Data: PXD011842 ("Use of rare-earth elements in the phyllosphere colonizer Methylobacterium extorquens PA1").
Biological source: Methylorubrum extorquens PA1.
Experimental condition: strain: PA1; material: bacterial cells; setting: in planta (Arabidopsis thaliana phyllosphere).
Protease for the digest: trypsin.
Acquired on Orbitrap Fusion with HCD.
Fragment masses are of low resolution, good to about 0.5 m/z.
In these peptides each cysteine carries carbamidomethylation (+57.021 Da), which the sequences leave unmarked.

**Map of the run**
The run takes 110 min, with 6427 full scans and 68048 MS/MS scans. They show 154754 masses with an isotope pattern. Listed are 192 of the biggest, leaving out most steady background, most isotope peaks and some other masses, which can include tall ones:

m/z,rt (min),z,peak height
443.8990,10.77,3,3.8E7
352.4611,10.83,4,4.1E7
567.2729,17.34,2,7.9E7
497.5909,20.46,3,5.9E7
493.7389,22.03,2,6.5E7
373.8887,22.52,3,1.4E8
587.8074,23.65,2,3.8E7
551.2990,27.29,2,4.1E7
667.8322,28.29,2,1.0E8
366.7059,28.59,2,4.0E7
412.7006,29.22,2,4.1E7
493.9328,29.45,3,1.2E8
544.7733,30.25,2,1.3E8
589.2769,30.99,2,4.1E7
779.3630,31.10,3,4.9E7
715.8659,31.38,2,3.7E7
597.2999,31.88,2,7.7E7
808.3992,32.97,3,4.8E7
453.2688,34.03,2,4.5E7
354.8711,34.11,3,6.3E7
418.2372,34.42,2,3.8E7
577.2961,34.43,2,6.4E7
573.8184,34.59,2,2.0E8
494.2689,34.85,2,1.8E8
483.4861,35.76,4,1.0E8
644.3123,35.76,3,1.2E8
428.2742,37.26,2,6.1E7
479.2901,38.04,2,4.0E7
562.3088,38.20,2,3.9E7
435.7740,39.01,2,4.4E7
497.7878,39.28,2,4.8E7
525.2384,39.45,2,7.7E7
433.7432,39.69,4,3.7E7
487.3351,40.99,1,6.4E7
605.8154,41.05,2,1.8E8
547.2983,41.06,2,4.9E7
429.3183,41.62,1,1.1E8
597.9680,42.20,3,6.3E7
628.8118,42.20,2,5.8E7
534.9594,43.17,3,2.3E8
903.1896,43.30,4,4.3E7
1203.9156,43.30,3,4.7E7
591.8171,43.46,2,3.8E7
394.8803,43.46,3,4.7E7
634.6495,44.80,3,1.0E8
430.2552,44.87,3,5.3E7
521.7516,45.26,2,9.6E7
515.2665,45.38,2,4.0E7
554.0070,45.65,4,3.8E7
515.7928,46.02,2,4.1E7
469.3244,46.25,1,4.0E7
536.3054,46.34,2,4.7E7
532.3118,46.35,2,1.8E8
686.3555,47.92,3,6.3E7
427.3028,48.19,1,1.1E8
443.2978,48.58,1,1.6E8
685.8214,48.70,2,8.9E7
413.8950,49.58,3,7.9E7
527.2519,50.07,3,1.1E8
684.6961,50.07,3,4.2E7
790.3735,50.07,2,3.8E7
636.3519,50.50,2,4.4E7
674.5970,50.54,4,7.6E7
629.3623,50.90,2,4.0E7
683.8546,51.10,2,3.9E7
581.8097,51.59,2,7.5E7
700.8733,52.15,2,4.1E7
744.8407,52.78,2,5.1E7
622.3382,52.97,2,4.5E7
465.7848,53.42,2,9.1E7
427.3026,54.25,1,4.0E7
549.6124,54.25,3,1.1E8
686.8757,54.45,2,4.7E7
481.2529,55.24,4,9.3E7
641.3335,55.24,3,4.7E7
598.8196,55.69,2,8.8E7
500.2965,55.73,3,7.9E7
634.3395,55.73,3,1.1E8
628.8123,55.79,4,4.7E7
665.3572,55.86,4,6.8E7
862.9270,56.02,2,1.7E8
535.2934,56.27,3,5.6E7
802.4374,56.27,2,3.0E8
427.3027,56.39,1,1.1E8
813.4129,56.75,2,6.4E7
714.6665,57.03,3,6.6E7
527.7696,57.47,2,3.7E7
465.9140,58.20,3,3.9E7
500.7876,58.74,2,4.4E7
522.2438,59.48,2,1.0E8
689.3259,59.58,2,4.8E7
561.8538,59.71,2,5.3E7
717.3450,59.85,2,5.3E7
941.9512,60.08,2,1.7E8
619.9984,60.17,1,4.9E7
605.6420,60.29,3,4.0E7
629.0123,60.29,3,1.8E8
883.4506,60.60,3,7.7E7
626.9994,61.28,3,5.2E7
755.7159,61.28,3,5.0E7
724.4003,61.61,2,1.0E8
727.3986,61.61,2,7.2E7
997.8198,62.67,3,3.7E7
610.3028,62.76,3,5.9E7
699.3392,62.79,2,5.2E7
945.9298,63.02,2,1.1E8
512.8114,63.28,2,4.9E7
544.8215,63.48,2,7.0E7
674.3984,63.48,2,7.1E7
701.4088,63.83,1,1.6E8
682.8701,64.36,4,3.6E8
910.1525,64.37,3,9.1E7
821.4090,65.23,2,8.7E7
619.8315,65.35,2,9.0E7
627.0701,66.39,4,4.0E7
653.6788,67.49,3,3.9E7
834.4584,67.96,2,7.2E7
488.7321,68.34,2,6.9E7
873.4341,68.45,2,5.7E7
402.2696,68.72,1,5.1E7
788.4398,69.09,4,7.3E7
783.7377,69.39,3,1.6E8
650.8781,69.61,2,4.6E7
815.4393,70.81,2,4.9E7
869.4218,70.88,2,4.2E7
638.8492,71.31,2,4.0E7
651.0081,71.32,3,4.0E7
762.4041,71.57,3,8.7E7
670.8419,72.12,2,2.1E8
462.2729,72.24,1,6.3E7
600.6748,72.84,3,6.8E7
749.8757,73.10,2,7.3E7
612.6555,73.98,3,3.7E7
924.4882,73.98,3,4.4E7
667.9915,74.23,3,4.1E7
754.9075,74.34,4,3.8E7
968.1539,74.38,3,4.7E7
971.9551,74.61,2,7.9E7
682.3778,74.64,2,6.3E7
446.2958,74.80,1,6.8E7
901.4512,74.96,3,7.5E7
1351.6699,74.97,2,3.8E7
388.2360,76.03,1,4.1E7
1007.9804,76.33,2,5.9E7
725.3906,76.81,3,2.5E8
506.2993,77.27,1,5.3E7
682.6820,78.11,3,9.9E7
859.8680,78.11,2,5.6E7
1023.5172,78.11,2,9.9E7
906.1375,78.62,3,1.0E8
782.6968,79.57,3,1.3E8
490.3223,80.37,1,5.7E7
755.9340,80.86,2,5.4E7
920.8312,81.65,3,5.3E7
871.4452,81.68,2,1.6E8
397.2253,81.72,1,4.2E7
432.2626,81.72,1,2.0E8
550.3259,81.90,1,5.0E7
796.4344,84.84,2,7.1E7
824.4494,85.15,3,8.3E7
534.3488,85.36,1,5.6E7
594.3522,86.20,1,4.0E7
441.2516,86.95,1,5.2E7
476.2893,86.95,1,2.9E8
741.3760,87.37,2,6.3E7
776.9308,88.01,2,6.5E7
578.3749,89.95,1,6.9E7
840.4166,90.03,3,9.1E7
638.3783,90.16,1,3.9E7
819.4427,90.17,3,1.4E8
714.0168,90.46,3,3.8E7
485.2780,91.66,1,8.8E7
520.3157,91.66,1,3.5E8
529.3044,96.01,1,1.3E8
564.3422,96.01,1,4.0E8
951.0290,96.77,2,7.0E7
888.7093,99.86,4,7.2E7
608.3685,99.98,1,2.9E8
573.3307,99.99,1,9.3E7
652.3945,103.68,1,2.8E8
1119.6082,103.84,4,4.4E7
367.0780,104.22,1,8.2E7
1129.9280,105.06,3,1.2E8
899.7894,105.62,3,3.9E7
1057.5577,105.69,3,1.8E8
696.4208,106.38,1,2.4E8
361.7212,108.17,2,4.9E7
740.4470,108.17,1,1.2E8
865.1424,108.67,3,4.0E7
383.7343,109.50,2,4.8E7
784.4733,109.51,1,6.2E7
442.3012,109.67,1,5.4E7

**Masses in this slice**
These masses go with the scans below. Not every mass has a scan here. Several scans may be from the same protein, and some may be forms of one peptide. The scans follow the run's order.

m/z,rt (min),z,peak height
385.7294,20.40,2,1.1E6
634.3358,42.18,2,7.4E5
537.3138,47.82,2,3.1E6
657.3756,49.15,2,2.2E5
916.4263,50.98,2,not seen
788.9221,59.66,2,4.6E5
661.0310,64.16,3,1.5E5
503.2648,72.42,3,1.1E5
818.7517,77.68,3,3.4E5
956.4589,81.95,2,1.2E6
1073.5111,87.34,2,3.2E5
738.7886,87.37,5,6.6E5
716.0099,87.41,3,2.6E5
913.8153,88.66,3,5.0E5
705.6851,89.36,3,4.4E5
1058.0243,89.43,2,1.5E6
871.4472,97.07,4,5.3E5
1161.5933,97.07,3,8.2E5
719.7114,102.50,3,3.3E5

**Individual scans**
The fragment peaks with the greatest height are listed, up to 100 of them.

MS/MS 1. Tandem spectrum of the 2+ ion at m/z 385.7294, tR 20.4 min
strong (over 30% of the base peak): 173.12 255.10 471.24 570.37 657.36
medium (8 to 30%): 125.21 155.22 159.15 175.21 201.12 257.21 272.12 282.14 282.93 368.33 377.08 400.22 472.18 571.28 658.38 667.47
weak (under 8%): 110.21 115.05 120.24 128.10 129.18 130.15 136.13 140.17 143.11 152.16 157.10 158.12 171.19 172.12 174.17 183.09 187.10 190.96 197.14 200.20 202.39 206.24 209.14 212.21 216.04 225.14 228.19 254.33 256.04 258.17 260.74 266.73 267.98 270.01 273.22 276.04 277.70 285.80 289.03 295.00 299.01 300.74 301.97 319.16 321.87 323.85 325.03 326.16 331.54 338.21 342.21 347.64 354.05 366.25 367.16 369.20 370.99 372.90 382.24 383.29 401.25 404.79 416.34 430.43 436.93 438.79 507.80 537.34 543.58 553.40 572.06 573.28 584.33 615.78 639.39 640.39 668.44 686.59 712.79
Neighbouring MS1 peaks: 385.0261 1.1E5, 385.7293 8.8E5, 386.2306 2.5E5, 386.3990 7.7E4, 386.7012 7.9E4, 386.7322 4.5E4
Likeliest peptide: LSVAQPR
Conf.: very strong
Close rivals: none found
Protein: Efflux pump membrane transporter (BK022_01270, A0A1S1PAG3, Methylorubrum extorquens)
Interpreted peaks: 157.10 y1-H2O; 173.12 a2; 175.21 y1; 183.09 b2-H2O; 201.12 b2; 255.10 y2-NH3; 272.12 y2; 282.14 b3-H2O; 382.24 y3-H2O; 400.22 y3; 401.25 y3 M+1; 471.24 y4; 472.18 y4 M+1; 570.37 y5; 571.28 y5 M+1; 639.39 y6-H2O; 657.36 y6; 658.38 y6 M+1

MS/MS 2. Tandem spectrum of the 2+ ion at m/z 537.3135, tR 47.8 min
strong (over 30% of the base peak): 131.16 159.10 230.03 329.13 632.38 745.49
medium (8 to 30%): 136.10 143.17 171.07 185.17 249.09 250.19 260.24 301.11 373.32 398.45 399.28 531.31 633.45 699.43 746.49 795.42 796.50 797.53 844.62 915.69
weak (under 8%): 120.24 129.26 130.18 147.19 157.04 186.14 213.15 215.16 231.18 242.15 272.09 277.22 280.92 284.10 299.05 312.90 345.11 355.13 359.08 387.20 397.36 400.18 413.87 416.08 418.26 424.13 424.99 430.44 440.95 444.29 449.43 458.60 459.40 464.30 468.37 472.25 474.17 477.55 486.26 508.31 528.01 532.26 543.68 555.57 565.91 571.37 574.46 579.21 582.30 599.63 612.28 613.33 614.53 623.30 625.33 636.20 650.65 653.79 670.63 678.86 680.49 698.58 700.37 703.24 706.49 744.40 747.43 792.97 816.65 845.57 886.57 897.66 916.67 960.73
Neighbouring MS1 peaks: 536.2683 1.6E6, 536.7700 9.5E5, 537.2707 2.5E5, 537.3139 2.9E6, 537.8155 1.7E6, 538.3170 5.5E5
Likeliest peptide: SAAVITGDVLK
Conf.: very strong
Close rivals: none found
Protein: Efflux pump membrane transporter (BK022_01270, A0A1S1PAG3, Methylorubrum extorquens)
Interpreted peaks: 131.16 a2; 147.19 y1; 159.10 b2; 230.03 b3; 260.24 y2; 301.11 a4; 329.13 b4; 373.32 y7(2+); 474.17 y4; 531.31 y5; 532.26 y5 M+1; 582.30 b7-H2O; 632.38 y6; 633.45 y6 M+1; 745.49 y7; 746.49 y7 M+1; 796.50 b9-H2O; 797.53 b9-H2O M+1; 844.62 y8; 845.57 y8 M+1; 897.66 y9-H2O; 915.69 y9; 916.67 y9 M+1

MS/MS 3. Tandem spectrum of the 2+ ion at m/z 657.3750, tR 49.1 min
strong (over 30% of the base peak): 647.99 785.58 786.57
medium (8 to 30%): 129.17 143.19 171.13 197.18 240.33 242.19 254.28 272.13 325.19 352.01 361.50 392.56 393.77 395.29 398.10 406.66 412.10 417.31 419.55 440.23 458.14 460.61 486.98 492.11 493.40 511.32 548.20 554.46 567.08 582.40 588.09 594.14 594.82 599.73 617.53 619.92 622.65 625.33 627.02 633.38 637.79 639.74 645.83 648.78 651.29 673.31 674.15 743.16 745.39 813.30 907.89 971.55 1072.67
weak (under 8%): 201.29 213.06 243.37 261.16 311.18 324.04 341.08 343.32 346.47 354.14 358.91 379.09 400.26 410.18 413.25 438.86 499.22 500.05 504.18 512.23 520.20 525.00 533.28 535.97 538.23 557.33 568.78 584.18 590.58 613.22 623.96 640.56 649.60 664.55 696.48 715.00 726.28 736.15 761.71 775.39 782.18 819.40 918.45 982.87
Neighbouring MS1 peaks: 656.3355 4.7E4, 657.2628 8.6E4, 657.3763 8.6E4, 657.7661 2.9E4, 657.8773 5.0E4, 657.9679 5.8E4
Likeliest peptide: AVATSVPIETAVR
Conf.: strong
Close rivals: none found
Protein: Quinoprotein relay system zinc metallohydrolase 2 (KEC54_10085, A0AAX3WJV3, Methylorubrum extorquens)
Interpreted peaks: 143.19 a2; 171.13 b2; 242.19 b3; 325.19 b4-H2O; 343.32 b4; 511.32 b6-H2O; 512.23 b6-H2O M+1; 557.33 y5-H2O; 647.99 parent-H2O(2+); 785.58 y7; 786.57 y7 M+1; 971.55 y9; 1072.67 y10

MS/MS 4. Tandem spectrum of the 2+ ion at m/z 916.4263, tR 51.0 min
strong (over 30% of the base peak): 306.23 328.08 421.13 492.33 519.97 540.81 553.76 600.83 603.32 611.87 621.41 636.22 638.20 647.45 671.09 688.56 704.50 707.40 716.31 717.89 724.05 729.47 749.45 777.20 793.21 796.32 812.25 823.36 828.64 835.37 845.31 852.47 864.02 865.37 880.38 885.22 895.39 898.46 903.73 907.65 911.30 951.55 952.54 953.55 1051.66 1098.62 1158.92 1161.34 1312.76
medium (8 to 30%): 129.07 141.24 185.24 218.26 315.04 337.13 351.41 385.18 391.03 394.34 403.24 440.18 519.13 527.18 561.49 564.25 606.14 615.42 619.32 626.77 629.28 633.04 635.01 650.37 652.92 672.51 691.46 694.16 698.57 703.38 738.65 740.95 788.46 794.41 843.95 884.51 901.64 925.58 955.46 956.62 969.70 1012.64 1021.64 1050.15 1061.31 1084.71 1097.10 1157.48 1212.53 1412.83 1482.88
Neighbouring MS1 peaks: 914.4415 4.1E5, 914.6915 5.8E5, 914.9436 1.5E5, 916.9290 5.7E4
Likeliest peptide: (pyro)-QGHDVTLFASGDSQTSAK
Conf.: very strong
Close rivals: none found
Protein: Putative glycosyl transferase (TK0001_4369, A0A1P8QW98, Methylorubrum extorquens)
Interpreted peaks: 141.24 a2; 218.26 y2; 306.23 b3; 403.24 b4-H2O; 421.13 b4; 492.33 a5; 603.32 b6-H2O; 621.41 y6; 880.38 y9; 907.65 parent-H2O(2+); 951.55 y10; 1021.64 b10-H2O; 1098.62 y11; 1312.76 y13

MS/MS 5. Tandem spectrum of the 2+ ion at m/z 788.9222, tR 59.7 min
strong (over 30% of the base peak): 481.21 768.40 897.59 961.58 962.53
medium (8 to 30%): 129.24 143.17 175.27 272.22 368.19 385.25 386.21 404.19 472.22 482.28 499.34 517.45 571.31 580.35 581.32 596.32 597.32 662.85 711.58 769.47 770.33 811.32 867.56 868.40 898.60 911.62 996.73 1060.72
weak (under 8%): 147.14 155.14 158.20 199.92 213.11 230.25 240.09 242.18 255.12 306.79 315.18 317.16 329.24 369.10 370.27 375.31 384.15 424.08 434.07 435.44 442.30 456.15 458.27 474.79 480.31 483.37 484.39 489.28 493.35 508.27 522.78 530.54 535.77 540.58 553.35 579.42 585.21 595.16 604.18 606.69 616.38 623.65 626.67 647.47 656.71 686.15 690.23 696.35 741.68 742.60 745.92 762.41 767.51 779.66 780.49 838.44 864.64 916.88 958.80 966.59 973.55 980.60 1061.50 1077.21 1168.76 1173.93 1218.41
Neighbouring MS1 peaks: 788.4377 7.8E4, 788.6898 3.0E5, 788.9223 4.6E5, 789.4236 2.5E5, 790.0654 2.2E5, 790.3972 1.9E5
Likeliest peptide: SSTGALVPM(ox)GTLASIR
Conf.: strong
Close rivals: none found
Protein: Efflux pump membrane transporter (BK022_01270, A0A1S1PAG3, Methylorubrum extorquens)
Interpreted peaks: 147.14 a2; 175.27 y1 or b2; 315.18 b4-H2O; 375.31 y3; 386.21 b5-H2O; 404.19 b5; 481.21 y9(2+); 499.34 b6-H2O; 517.45 b6; 616.38 b7; 864.64 y8; 961.58 y9; 962.53 y9 M+1; 1060.72 y10; 1173.93 y11

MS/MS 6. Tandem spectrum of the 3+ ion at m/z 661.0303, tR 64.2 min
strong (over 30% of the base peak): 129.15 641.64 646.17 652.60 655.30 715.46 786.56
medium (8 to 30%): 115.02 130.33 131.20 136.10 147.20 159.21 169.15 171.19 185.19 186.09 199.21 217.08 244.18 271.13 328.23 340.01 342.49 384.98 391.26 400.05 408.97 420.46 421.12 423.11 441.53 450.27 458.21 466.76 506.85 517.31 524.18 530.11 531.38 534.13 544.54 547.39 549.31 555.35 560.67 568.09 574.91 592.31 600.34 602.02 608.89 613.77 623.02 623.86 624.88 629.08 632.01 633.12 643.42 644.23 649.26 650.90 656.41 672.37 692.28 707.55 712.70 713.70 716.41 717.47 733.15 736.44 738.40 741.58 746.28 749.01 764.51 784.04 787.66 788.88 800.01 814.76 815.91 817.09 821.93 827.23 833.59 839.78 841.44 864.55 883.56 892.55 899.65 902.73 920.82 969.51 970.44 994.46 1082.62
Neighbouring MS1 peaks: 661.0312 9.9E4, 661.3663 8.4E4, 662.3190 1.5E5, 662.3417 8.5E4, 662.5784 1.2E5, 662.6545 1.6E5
Likeliest peptide: KYVSAYEQLLAGQGNVLK
Conf.: very strong
Close rivals: none found
Protein: Putative glycosyl transferase (TK0001_4369, A0A1P8QW98, Methylorubrum extorquens)
Interpreted peaks: 129.15 y1-H2O; 136.10 Imm-Y; 147.20 y1; 391.26 b3; 450.27 y9(2+) or a4; 506.85 y10(2+); 531.38 b5-H2O; 549.31 b5; 655.30 parent-H2O(3+); 715.46 y7; 716.41 y7 M+1; 786.56 y8; 787.66 y8 M+1; 841.44 b7; 899.65 y9; 969.51 b8; 1082.62 b9

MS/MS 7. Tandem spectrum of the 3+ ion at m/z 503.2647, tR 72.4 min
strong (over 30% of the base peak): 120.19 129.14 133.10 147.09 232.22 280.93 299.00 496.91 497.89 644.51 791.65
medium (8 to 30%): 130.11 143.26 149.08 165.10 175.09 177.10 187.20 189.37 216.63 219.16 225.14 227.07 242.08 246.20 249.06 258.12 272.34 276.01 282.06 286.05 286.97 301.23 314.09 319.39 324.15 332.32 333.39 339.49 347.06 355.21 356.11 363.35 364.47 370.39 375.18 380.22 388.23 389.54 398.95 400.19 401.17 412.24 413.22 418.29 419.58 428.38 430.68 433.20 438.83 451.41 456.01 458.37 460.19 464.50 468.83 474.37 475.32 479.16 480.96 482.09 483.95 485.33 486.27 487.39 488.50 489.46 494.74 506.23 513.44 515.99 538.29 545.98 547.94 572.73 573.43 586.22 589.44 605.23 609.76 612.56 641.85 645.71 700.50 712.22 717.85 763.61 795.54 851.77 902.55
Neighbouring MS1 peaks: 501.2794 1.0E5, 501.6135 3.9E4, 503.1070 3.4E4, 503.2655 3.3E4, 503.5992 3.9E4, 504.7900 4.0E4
Likeliest peptide: FQSPEQFADVIVK
Conf.: very strong
Close rivals: none found
Protein: Efflux pump membrane transporter (BK022_01270, A0A1S1PAG3, Methylorubrum extorquens)
Interpreted peaks: 120.19 Imm-F; 129.14 y1-H2O; 147.09 y1; 246.20 y2; 363.35 b3; 458.37 y4; 460.19 b4 or y8(2+); 573.43 y5 or y10(2+); 589.44 b5; 644.51 y6; 791.65 y7

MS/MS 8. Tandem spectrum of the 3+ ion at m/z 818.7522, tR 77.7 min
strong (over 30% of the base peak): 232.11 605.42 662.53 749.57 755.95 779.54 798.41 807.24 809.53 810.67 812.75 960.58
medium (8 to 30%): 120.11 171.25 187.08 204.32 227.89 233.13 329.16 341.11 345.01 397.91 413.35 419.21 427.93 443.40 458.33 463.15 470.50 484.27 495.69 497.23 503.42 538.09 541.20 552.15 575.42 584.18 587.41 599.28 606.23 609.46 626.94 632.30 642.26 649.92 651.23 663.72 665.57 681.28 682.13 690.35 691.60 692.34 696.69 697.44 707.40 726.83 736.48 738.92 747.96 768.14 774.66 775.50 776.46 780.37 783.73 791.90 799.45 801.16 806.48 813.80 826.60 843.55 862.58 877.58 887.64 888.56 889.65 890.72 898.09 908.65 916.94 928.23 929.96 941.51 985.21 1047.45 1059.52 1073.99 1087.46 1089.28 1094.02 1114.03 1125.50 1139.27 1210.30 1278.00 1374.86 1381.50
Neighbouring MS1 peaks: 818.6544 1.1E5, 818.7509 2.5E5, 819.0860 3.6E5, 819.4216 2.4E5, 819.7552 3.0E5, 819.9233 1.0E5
Likeliest peptide: RGPDAEATPENADGIANIGFIIGR
Conf.: very strong
Close rivals: none found
Protein: Quinoprotein relay system zinc metallohydrolase 2 (KEC54_10085, A0AAX3WJV3, Methylorubrum extorquens)
Interpreted peaks: 120.11 Imm-F; 232.11 y2; 458.33 y4; 497.23 b5; 587.41 y5-H2O; 605.42 y5; 606.23 y5 M+1; 662.53 y6; 663.72 y6 M+1; 691.60 b14(2+); 697.44 b7; 747.96 b15(2+); 775.50 y7; 783.73 b16(2+); 798.41 b8; 799.45 b8 M+1; 812.75 parent-H2O(3+); 889.65 y8; 890.72 y8 M+1; 960.58 y9; 1381.50 b14

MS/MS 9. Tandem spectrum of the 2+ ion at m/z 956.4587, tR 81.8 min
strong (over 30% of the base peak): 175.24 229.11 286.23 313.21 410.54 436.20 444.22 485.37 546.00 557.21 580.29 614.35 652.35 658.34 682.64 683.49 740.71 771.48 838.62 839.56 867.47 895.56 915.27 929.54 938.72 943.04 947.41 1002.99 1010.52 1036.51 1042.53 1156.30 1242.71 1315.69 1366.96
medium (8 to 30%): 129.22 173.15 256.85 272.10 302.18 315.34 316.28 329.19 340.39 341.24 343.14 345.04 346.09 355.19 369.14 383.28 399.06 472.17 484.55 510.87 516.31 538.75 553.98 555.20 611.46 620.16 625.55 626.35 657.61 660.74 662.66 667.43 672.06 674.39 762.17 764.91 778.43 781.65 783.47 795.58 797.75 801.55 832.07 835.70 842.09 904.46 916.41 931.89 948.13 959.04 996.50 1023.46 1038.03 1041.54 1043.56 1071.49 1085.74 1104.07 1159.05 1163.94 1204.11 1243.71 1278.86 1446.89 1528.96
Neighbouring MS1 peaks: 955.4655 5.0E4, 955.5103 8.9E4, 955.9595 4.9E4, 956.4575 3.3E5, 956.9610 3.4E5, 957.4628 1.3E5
Likeliest peptide: LDGVGDISIFGGNEYAER
Conf.: very strong
Close rivals: none found
Protein: Efflux pump membrane transporter (BK022_01270, A0A1S1PAG3, Methylorubrum extorquens)
Interpreted peaks: 175.24 y1; 229.11 b2; 286.23 b3; 557.21 b6; 652.35 b7-H2O; 667.43 y5; 781.65 y6; 838.62 y7; 839.56 y7 M+1; 895.56 y8; 947.41 parent-H2O(2+); 1042.53 y9; 1043.56 y9 M+1; 1242.71 y11; 1243.71 y11 M+1

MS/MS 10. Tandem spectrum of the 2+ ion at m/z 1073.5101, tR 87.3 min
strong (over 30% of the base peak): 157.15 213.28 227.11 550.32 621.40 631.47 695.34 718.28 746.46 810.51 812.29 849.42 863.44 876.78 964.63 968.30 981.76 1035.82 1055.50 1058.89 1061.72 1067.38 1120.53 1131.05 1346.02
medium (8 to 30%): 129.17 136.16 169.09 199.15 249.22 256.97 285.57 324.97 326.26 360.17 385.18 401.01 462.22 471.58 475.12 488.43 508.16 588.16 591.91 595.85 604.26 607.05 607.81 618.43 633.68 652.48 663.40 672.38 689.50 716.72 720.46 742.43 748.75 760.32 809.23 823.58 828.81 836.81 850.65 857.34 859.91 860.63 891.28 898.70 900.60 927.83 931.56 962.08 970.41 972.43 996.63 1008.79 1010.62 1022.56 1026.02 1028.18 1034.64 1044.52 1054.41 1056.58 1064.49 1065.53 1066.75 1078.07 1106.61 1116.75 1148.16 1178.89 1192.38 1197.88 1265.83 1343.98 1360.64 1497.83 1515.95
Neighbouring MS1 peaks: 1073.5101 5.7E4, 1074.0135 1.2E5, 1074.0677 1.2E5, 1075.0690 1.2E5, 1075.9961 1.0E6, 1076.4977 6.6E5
Likeliest peptide: ALPEGYSYDWTEIAFQQK
Conf.: very strong
Close rivals: none found
Protein: Efflux pump membrane transporter (BK022_01270, A0A1S1PAG3, Methylorubrum extorquens)
Interpreted peaks: 129.17 y1-H2O; 136.16 Imm-Y; 157.15 a2; 385.18 y3-H2O; 550.32 y4; 604.26 y5-NH3; 621.40 y5; 631.47 b6; 718.28 b7; 863.44 y7; 964.63 y8; 981.76 y16(2+); 996.63 b9; 1064.49 parent-H2O(2+); 1265.83 y10

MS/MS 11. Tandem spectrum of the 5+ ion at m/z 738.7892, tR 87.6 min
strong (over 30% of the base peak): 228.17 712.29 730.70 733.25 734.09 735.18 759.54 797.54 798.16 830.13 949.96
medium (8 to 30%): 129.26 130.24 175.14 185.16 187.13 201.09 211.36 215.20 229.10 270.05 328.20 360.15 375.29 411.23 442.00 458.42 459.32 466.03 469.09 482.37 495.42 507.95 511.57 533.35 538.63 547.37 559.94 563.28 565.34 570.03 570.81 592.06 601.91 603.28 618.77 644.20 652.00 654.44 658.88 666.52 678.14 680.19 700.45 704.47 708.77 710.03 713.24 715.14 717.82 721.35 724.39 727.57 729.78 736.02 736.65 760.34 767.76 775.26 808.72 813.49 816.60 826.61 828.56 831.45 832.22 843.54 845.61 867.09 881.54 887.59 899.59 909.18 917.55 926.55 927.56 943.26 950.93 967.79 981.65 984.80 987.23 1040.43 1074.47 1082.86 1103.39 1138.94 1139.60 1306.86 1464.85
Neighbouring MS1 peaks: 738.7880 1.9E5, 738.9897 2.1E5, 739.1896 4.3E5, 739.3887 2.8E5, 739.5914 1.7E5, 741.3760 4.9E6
Likeliest peptide: LNFPGDAQPFDVIAAGDEAAQKKPAPDIFALAVHR
Conf.: very strong
Close rivals: none found
Protein: HAD-IA family hydrolase (KEC54_04960, A0AAX3WHA3, Methylorubrum extorquens)
Interpreted peaks: 175.14 y1; 228.17 b2; 375.29 b3; 411.23 y3; 482.37 y4; 570.03 y10(2+); 666.52 y6; 712.29 y20(3+); 735.18 parent-H2O(5+); 759.54 y22(3+); 797.54 y23(3+); 813.49 y7; 830.13 y24(3+); 843.54 b8; 881.54 y16(2+); 926.55 y8; 949.96 y27(3+); 981.65 y18(2+); 1103.39 y21(2+); 1138.94 y22(2+); 1306.86 y12

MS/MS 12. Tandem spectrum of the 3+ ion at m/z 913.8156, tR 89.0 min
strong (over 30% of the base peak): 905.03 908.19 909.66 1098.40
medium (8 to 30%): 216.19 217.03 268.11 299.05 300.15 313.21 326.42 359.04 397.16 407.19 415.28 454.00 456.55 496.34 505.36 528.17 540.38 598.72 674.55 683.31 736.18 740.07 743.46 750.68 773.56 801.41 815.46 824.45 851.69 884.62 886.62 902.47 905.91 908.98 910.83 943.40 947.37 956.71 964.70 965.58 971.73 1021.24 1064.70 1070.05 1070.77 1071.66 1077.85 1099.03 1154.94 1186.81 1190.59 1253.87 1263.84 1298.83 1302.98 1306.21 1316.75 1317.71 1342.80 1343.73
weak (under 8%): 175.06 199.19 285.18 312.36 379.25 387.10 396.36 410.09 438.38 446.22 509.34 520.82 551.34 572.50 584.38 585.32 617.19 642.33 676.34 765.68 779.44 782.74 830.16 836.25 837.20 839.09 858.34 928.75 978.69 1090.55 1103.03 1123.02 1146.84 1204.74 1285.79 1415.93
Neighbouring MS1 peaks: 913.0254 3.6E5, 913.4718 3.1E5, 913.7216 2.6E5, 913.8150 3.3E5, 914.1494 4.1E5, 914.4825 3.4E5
Likeliest peptide: QSSEIGPLLAAAGEVIGQANQSKDVTR
Conf.: very strong
Close rivals: none found
Protein: Efflux pump membrane transporter (BK022_01270, A0A1S1PAG3, Methylorubrum extorquens)
Interpreted peaks: 175.06 y1; 199.19 b2-NH3; 216.19 b2; 285.18 b3-H2O; 528.17 b5-NH3; 584.38 b6-H2O; 585.32 b6-NH3; 801.41 y15(2+); 815.46 y7-H2O; 837.20 y16(2+); 947.37 y8; 964.70 y19(2+); 1021.24 y20(2+); 1070.05 y21(2+); 1098.40 y22(2+); 1154.94 y23(2+); 1306.21 y26(2+); 1316.75 y12; 1415.93 y13

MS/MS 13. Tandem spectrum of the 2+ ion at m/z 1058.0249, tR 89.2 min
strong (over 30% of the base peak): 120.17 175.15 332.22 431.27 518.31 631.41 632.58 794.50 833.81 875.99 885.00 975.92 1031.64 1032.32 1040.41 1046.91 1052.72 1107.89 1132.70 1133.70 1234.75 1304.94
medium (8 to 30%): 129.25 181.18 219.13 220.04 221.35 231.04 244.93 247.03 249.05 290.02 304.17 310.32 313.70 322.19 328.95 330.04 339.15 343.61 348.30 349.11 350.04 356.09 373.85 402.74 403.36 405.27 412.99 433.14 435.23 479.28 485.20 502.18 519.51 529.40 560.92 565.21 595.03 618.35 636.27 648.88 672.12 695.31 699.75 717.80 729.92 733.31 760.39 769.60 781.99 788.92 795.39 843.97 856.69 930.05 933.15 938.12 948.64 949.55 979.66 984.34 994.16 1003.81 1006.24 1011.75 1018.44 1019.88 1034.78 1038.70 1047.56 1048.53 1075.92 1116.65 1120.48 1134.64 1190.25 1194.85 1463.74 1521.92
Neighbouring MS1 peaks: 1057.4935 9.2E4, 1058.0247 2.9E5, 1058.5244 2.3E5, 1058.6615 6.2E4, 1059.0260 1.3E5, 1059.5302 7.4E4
Likeliest peptide: VFTTFGNDTPQLYLDIDR
Conf.: very strong
Close rivals: none found
Protein: Efflux pump membrane transporter (BK022_01270, A0A1S1PAG3, Methylorubrum extorquens)
Interpreted peaks: 120.17 Imm-F; 175.15 y1; 219.13 a2; 348.30 b3; 403.36 y3; 431.27 b4-H2O; 518.31 y4; 519.51 y4 M+1; 631.41 y5; 760.39 y13(2+); 794.50 y6; 795.39 y6 M+1; 833.81 y14(2+); 1132.70 y9; 1133.70 y9 M+1

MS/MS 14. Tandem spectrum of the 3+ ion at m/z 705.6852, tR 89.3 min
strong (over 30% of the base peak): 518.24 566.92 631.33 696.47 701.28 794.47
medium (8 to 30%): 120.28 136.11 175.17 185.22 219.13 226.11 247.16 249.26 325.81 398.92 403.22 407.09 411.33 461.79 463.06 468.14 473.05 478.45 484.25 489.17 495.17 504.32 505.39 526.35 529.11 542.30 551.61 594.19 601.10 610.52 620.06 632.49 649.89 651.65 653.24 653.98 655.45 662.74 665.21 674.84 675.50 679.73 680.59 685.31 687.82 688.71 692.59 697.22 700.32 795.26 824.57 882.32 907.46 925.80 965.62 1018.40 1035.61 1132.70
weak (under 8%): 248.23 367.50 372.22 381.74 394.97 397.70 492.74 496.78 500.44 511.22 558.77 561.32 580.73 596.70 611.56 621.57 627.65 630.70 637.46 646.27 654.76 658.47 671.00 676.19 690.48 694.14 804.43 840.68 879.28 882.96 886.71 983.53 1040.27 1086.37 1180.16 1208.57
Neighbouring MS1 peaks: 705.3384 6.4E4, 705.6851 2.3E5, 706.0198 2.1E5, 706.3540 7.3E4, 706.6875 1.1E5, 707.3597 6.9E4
Same neutral mass as scan 13, in a different charge state and at about the same time. Recurring here: that scan's y1, y3, y4, y5, y6 and y9.
Likeliest peptide: VFTTFGNDTPQLYLDIDR
Conf.: very strong
Close rivals: none found
Protein: Efflux pump membrane transporter (BK022_01270, A0A1S1PAG3, Methylorubrum extorquens)
Interpreted peaks: 136.11 Imm-Y; 175.17 y1; 219.13 a2; 247.16 b2; 397.70 y6(2+); 403.22 y3; 518.24 y4; 566.92 y9(2+); 631.33 y5; 632.49 y5 M+1; 653.24 b6; 674.84 y11(2+); 794.47 y6; 882.32 b8; 907.46 y7; 983.53 b9; 1035.61 y8; 1132.70 y9; 1208.57 b11

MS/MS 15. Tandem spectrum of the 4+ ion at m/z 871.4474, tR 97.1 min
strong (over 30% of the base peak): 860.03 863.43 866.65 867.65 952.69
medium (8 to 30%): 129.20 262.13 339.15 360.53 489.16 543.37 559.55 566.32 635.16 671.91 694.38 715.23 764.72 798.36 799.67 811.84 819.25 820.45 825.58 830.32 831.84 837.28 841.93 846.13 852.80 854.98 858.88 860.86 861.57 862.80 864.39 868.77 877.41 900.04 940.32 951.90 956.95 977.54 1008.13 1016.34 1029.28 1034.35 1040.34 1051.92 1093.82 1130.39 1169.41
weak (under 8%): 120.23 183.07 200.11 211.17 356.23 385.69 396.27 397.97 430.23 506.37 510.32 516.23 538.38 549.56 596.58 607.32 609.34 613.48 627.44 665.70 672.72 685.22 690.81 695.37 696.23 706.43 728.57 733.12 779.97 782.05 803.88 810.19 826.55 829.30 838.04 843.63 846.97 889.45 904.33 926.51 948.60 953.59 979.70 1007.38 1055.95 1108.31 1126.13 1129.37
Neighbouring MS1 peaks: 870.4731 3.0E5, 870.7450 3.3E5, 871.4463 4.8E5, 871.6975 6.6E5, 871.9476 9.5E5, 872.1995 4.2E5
Likeliest peptide: FNLYYSVPLQGVAQPGVSTGQALDTMEEIAKR
Conf.: strong
Close rivals: none found
Protein: Efflux pump membrane transporter (BK022_01270, A0A1S1PAG3, Methylorubrum extorquens)
Interpreted peaks: 262.13 b2; 356.23 y3-H2O; 538.38 b4; 635.16 y18(3+); 825.58 y15(2+); 951.90 y18(2+) or b18-H2O(2+); 977.54 y8; 1016.34 y19(2+); 1040.34 b20(2+); 1051.92 y20(2+)

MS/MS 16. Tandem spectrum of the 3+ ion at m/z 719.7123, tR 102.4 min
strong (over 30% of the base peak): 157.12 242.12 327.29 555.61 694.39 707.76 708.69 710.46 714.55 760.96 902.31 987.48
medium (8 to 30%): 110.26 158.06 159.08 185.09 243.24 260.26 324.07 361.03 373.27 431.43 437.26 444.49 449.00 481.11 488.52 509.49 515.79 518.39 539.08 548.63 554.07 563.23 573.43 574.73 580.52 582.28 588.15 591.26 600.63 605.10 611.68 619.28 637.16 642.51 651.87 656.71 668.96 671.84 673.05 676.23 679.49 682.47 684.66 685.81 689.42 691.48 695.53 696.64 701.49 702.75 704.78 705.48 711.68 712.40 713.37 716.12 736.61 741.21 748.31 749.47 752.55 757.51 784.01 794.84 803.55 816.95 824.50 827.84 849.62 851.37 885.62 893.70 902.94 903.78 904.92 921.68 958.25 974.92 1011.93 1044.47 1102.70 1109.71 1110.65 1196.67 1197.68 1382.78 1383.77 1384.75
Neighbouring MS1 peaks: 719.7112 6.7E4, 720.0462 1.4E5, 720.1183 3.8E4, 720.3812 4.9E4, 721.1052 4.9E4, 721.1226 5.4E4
Likeliest peptide: ALGLPWHWSPEFYAELLK
Conf.: very strong
Close rivals: none found
Protein: HAD-IA family hydrolase (KEC54_04960, A0AAX3WHA3, Methylorubrum extorquens)
Interpreted peaks: 110.26 Imm-H; 157.12 a2; 185.09 b2; 242.12 b3; 260.26 y2; 327.29 a4; 373.27 y3; 555.61 y9(2+); 573.43 y5 or b10(2+); 736.61 y6; 757.51 b7-H2O; 902.31 y14(2+); 987.48 y16(2+); 1109.71 y9; 1110.65 y9 M+1; 1196.67 y10; 1197.68 y10 M+1; 1382.78 y11

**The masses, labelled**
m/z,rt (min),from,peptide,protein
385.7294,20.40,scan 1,LSVAQPR,Efflux pump membrane transporter (A0A1S1PAG3)
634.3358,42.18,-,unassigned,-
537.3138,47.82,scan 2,SAAVITGDVLK,Efflux pump membrane transporter (A0A1S1PAG3)
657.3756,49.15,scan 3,AVATSVPIETAVR,Quinoprotein relay system zinc metallohydrolase 2 (A0AAX3WJV3)
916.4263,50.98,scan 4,(pyro)-QGHDVTLFASGDSQTSAK,Putative glycosyl transferase (A0A1P8QW98)
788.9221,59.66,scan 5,SSTGALVPM(ox)GTLASIR,Efflux pump membrane transporter (A0A1S1PAG3)
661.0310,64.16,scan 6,KYVSAYEQLLAGQGNVLK,Putative glycosyl transferase (A0A1P8QW98)
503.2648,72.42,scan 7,FQSPEQFADVIVK,Efflux pump membrane transporter (A0A1S1PAG3)
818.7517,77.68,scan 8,RGPDAEATPENADGIANIGFIIGR,Quinoprotein relay system zinc metallohydrolase 2 (A0AAX3WJV3)
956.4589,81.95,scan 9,LDGVGDISIFGGNEYAER,Efflux pump membrane transporter (A0A1S1PAG3)
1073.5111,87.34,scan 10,ALPEGYSYDWTEIAFQQK,Efflux pump membrane transporter (A0A1S1PAG3)
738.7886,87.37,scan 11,LNFPGDAQPFDVIAAGDEAAQKKPAPDIFALAVHR,HAD-IA family hydrolase (A0AAX3WHA3)
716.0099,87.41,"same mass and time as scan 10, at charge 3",ALPEGYSYDWTEIAFQQK,Efflux pump membrane transporter (A0A1S1PAG3)
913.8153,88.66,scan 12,QSSEIGPLLAAAGEVIGQANQSKDVTR,Efflux pump membrane transporter (A0A1S1PAG3)
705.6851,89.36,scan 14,VFTTFGNDTPQLYLDIDR,Efflux pump membrane transporter (A0A1S1PAG3)
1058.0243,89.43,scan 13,VFTTFGNDTPQLYLDIDR,Efflux pump membrane transporter (A0A1S1PAG3)
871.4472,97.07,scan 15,FNLYYSVPLQGVAQPGVSTGQALDTMEEIAKR,Efflux pump membrane transporter (A0A1S1PAG3)
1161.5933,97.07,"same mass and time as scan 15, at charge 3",FNLYYSVPLQGVAQPGVSTGQALDTMEEIAKR,Efflux pump membrane transporter (A0A1S1PAG3)
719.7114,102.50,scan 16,ALGLPWHWSPEFYAELLK,HAD-IA family hydrolase (A0AAX3WHA3)

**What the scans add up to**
- Scans 1, 2, 5, 7, 9, 10, 12, 13, 14 and 15: 9 peptides of Efflux pump membrane transporter (BK022_01270, A0A1S1PAG3, Methylorubrum extorquens). These scans cover residues 113-119, 171-188, 243-255, 652-662, 697-741, 801-816 and 827-876 of its 1069 residues.
- Scans 3 and 8: 2 peptides of Quinoprotein relay system zinc metallohydrolase 2 (KEC54_10085, A0AAX3WJV3, Methylorubrum extorquens). These scans cover residues 43-66 and 267-279 of its 310 residues.
- Scans 4 and 6: 2 peptides of Putative glycosyl transferase (TK0001_4369, A0A1P8QW98, Methylorubrum extorquens). These scans cover residues 35-52 and 331-348 of its 377 residues.
- Scans 11 and 16: 2 peptides of HAD-IA family hydrolase (KEC54_04960, A0AAX3WHA3, Methylorubrum extorquens). These scans cover residues 30-47 and 131-165 of its 253 residues.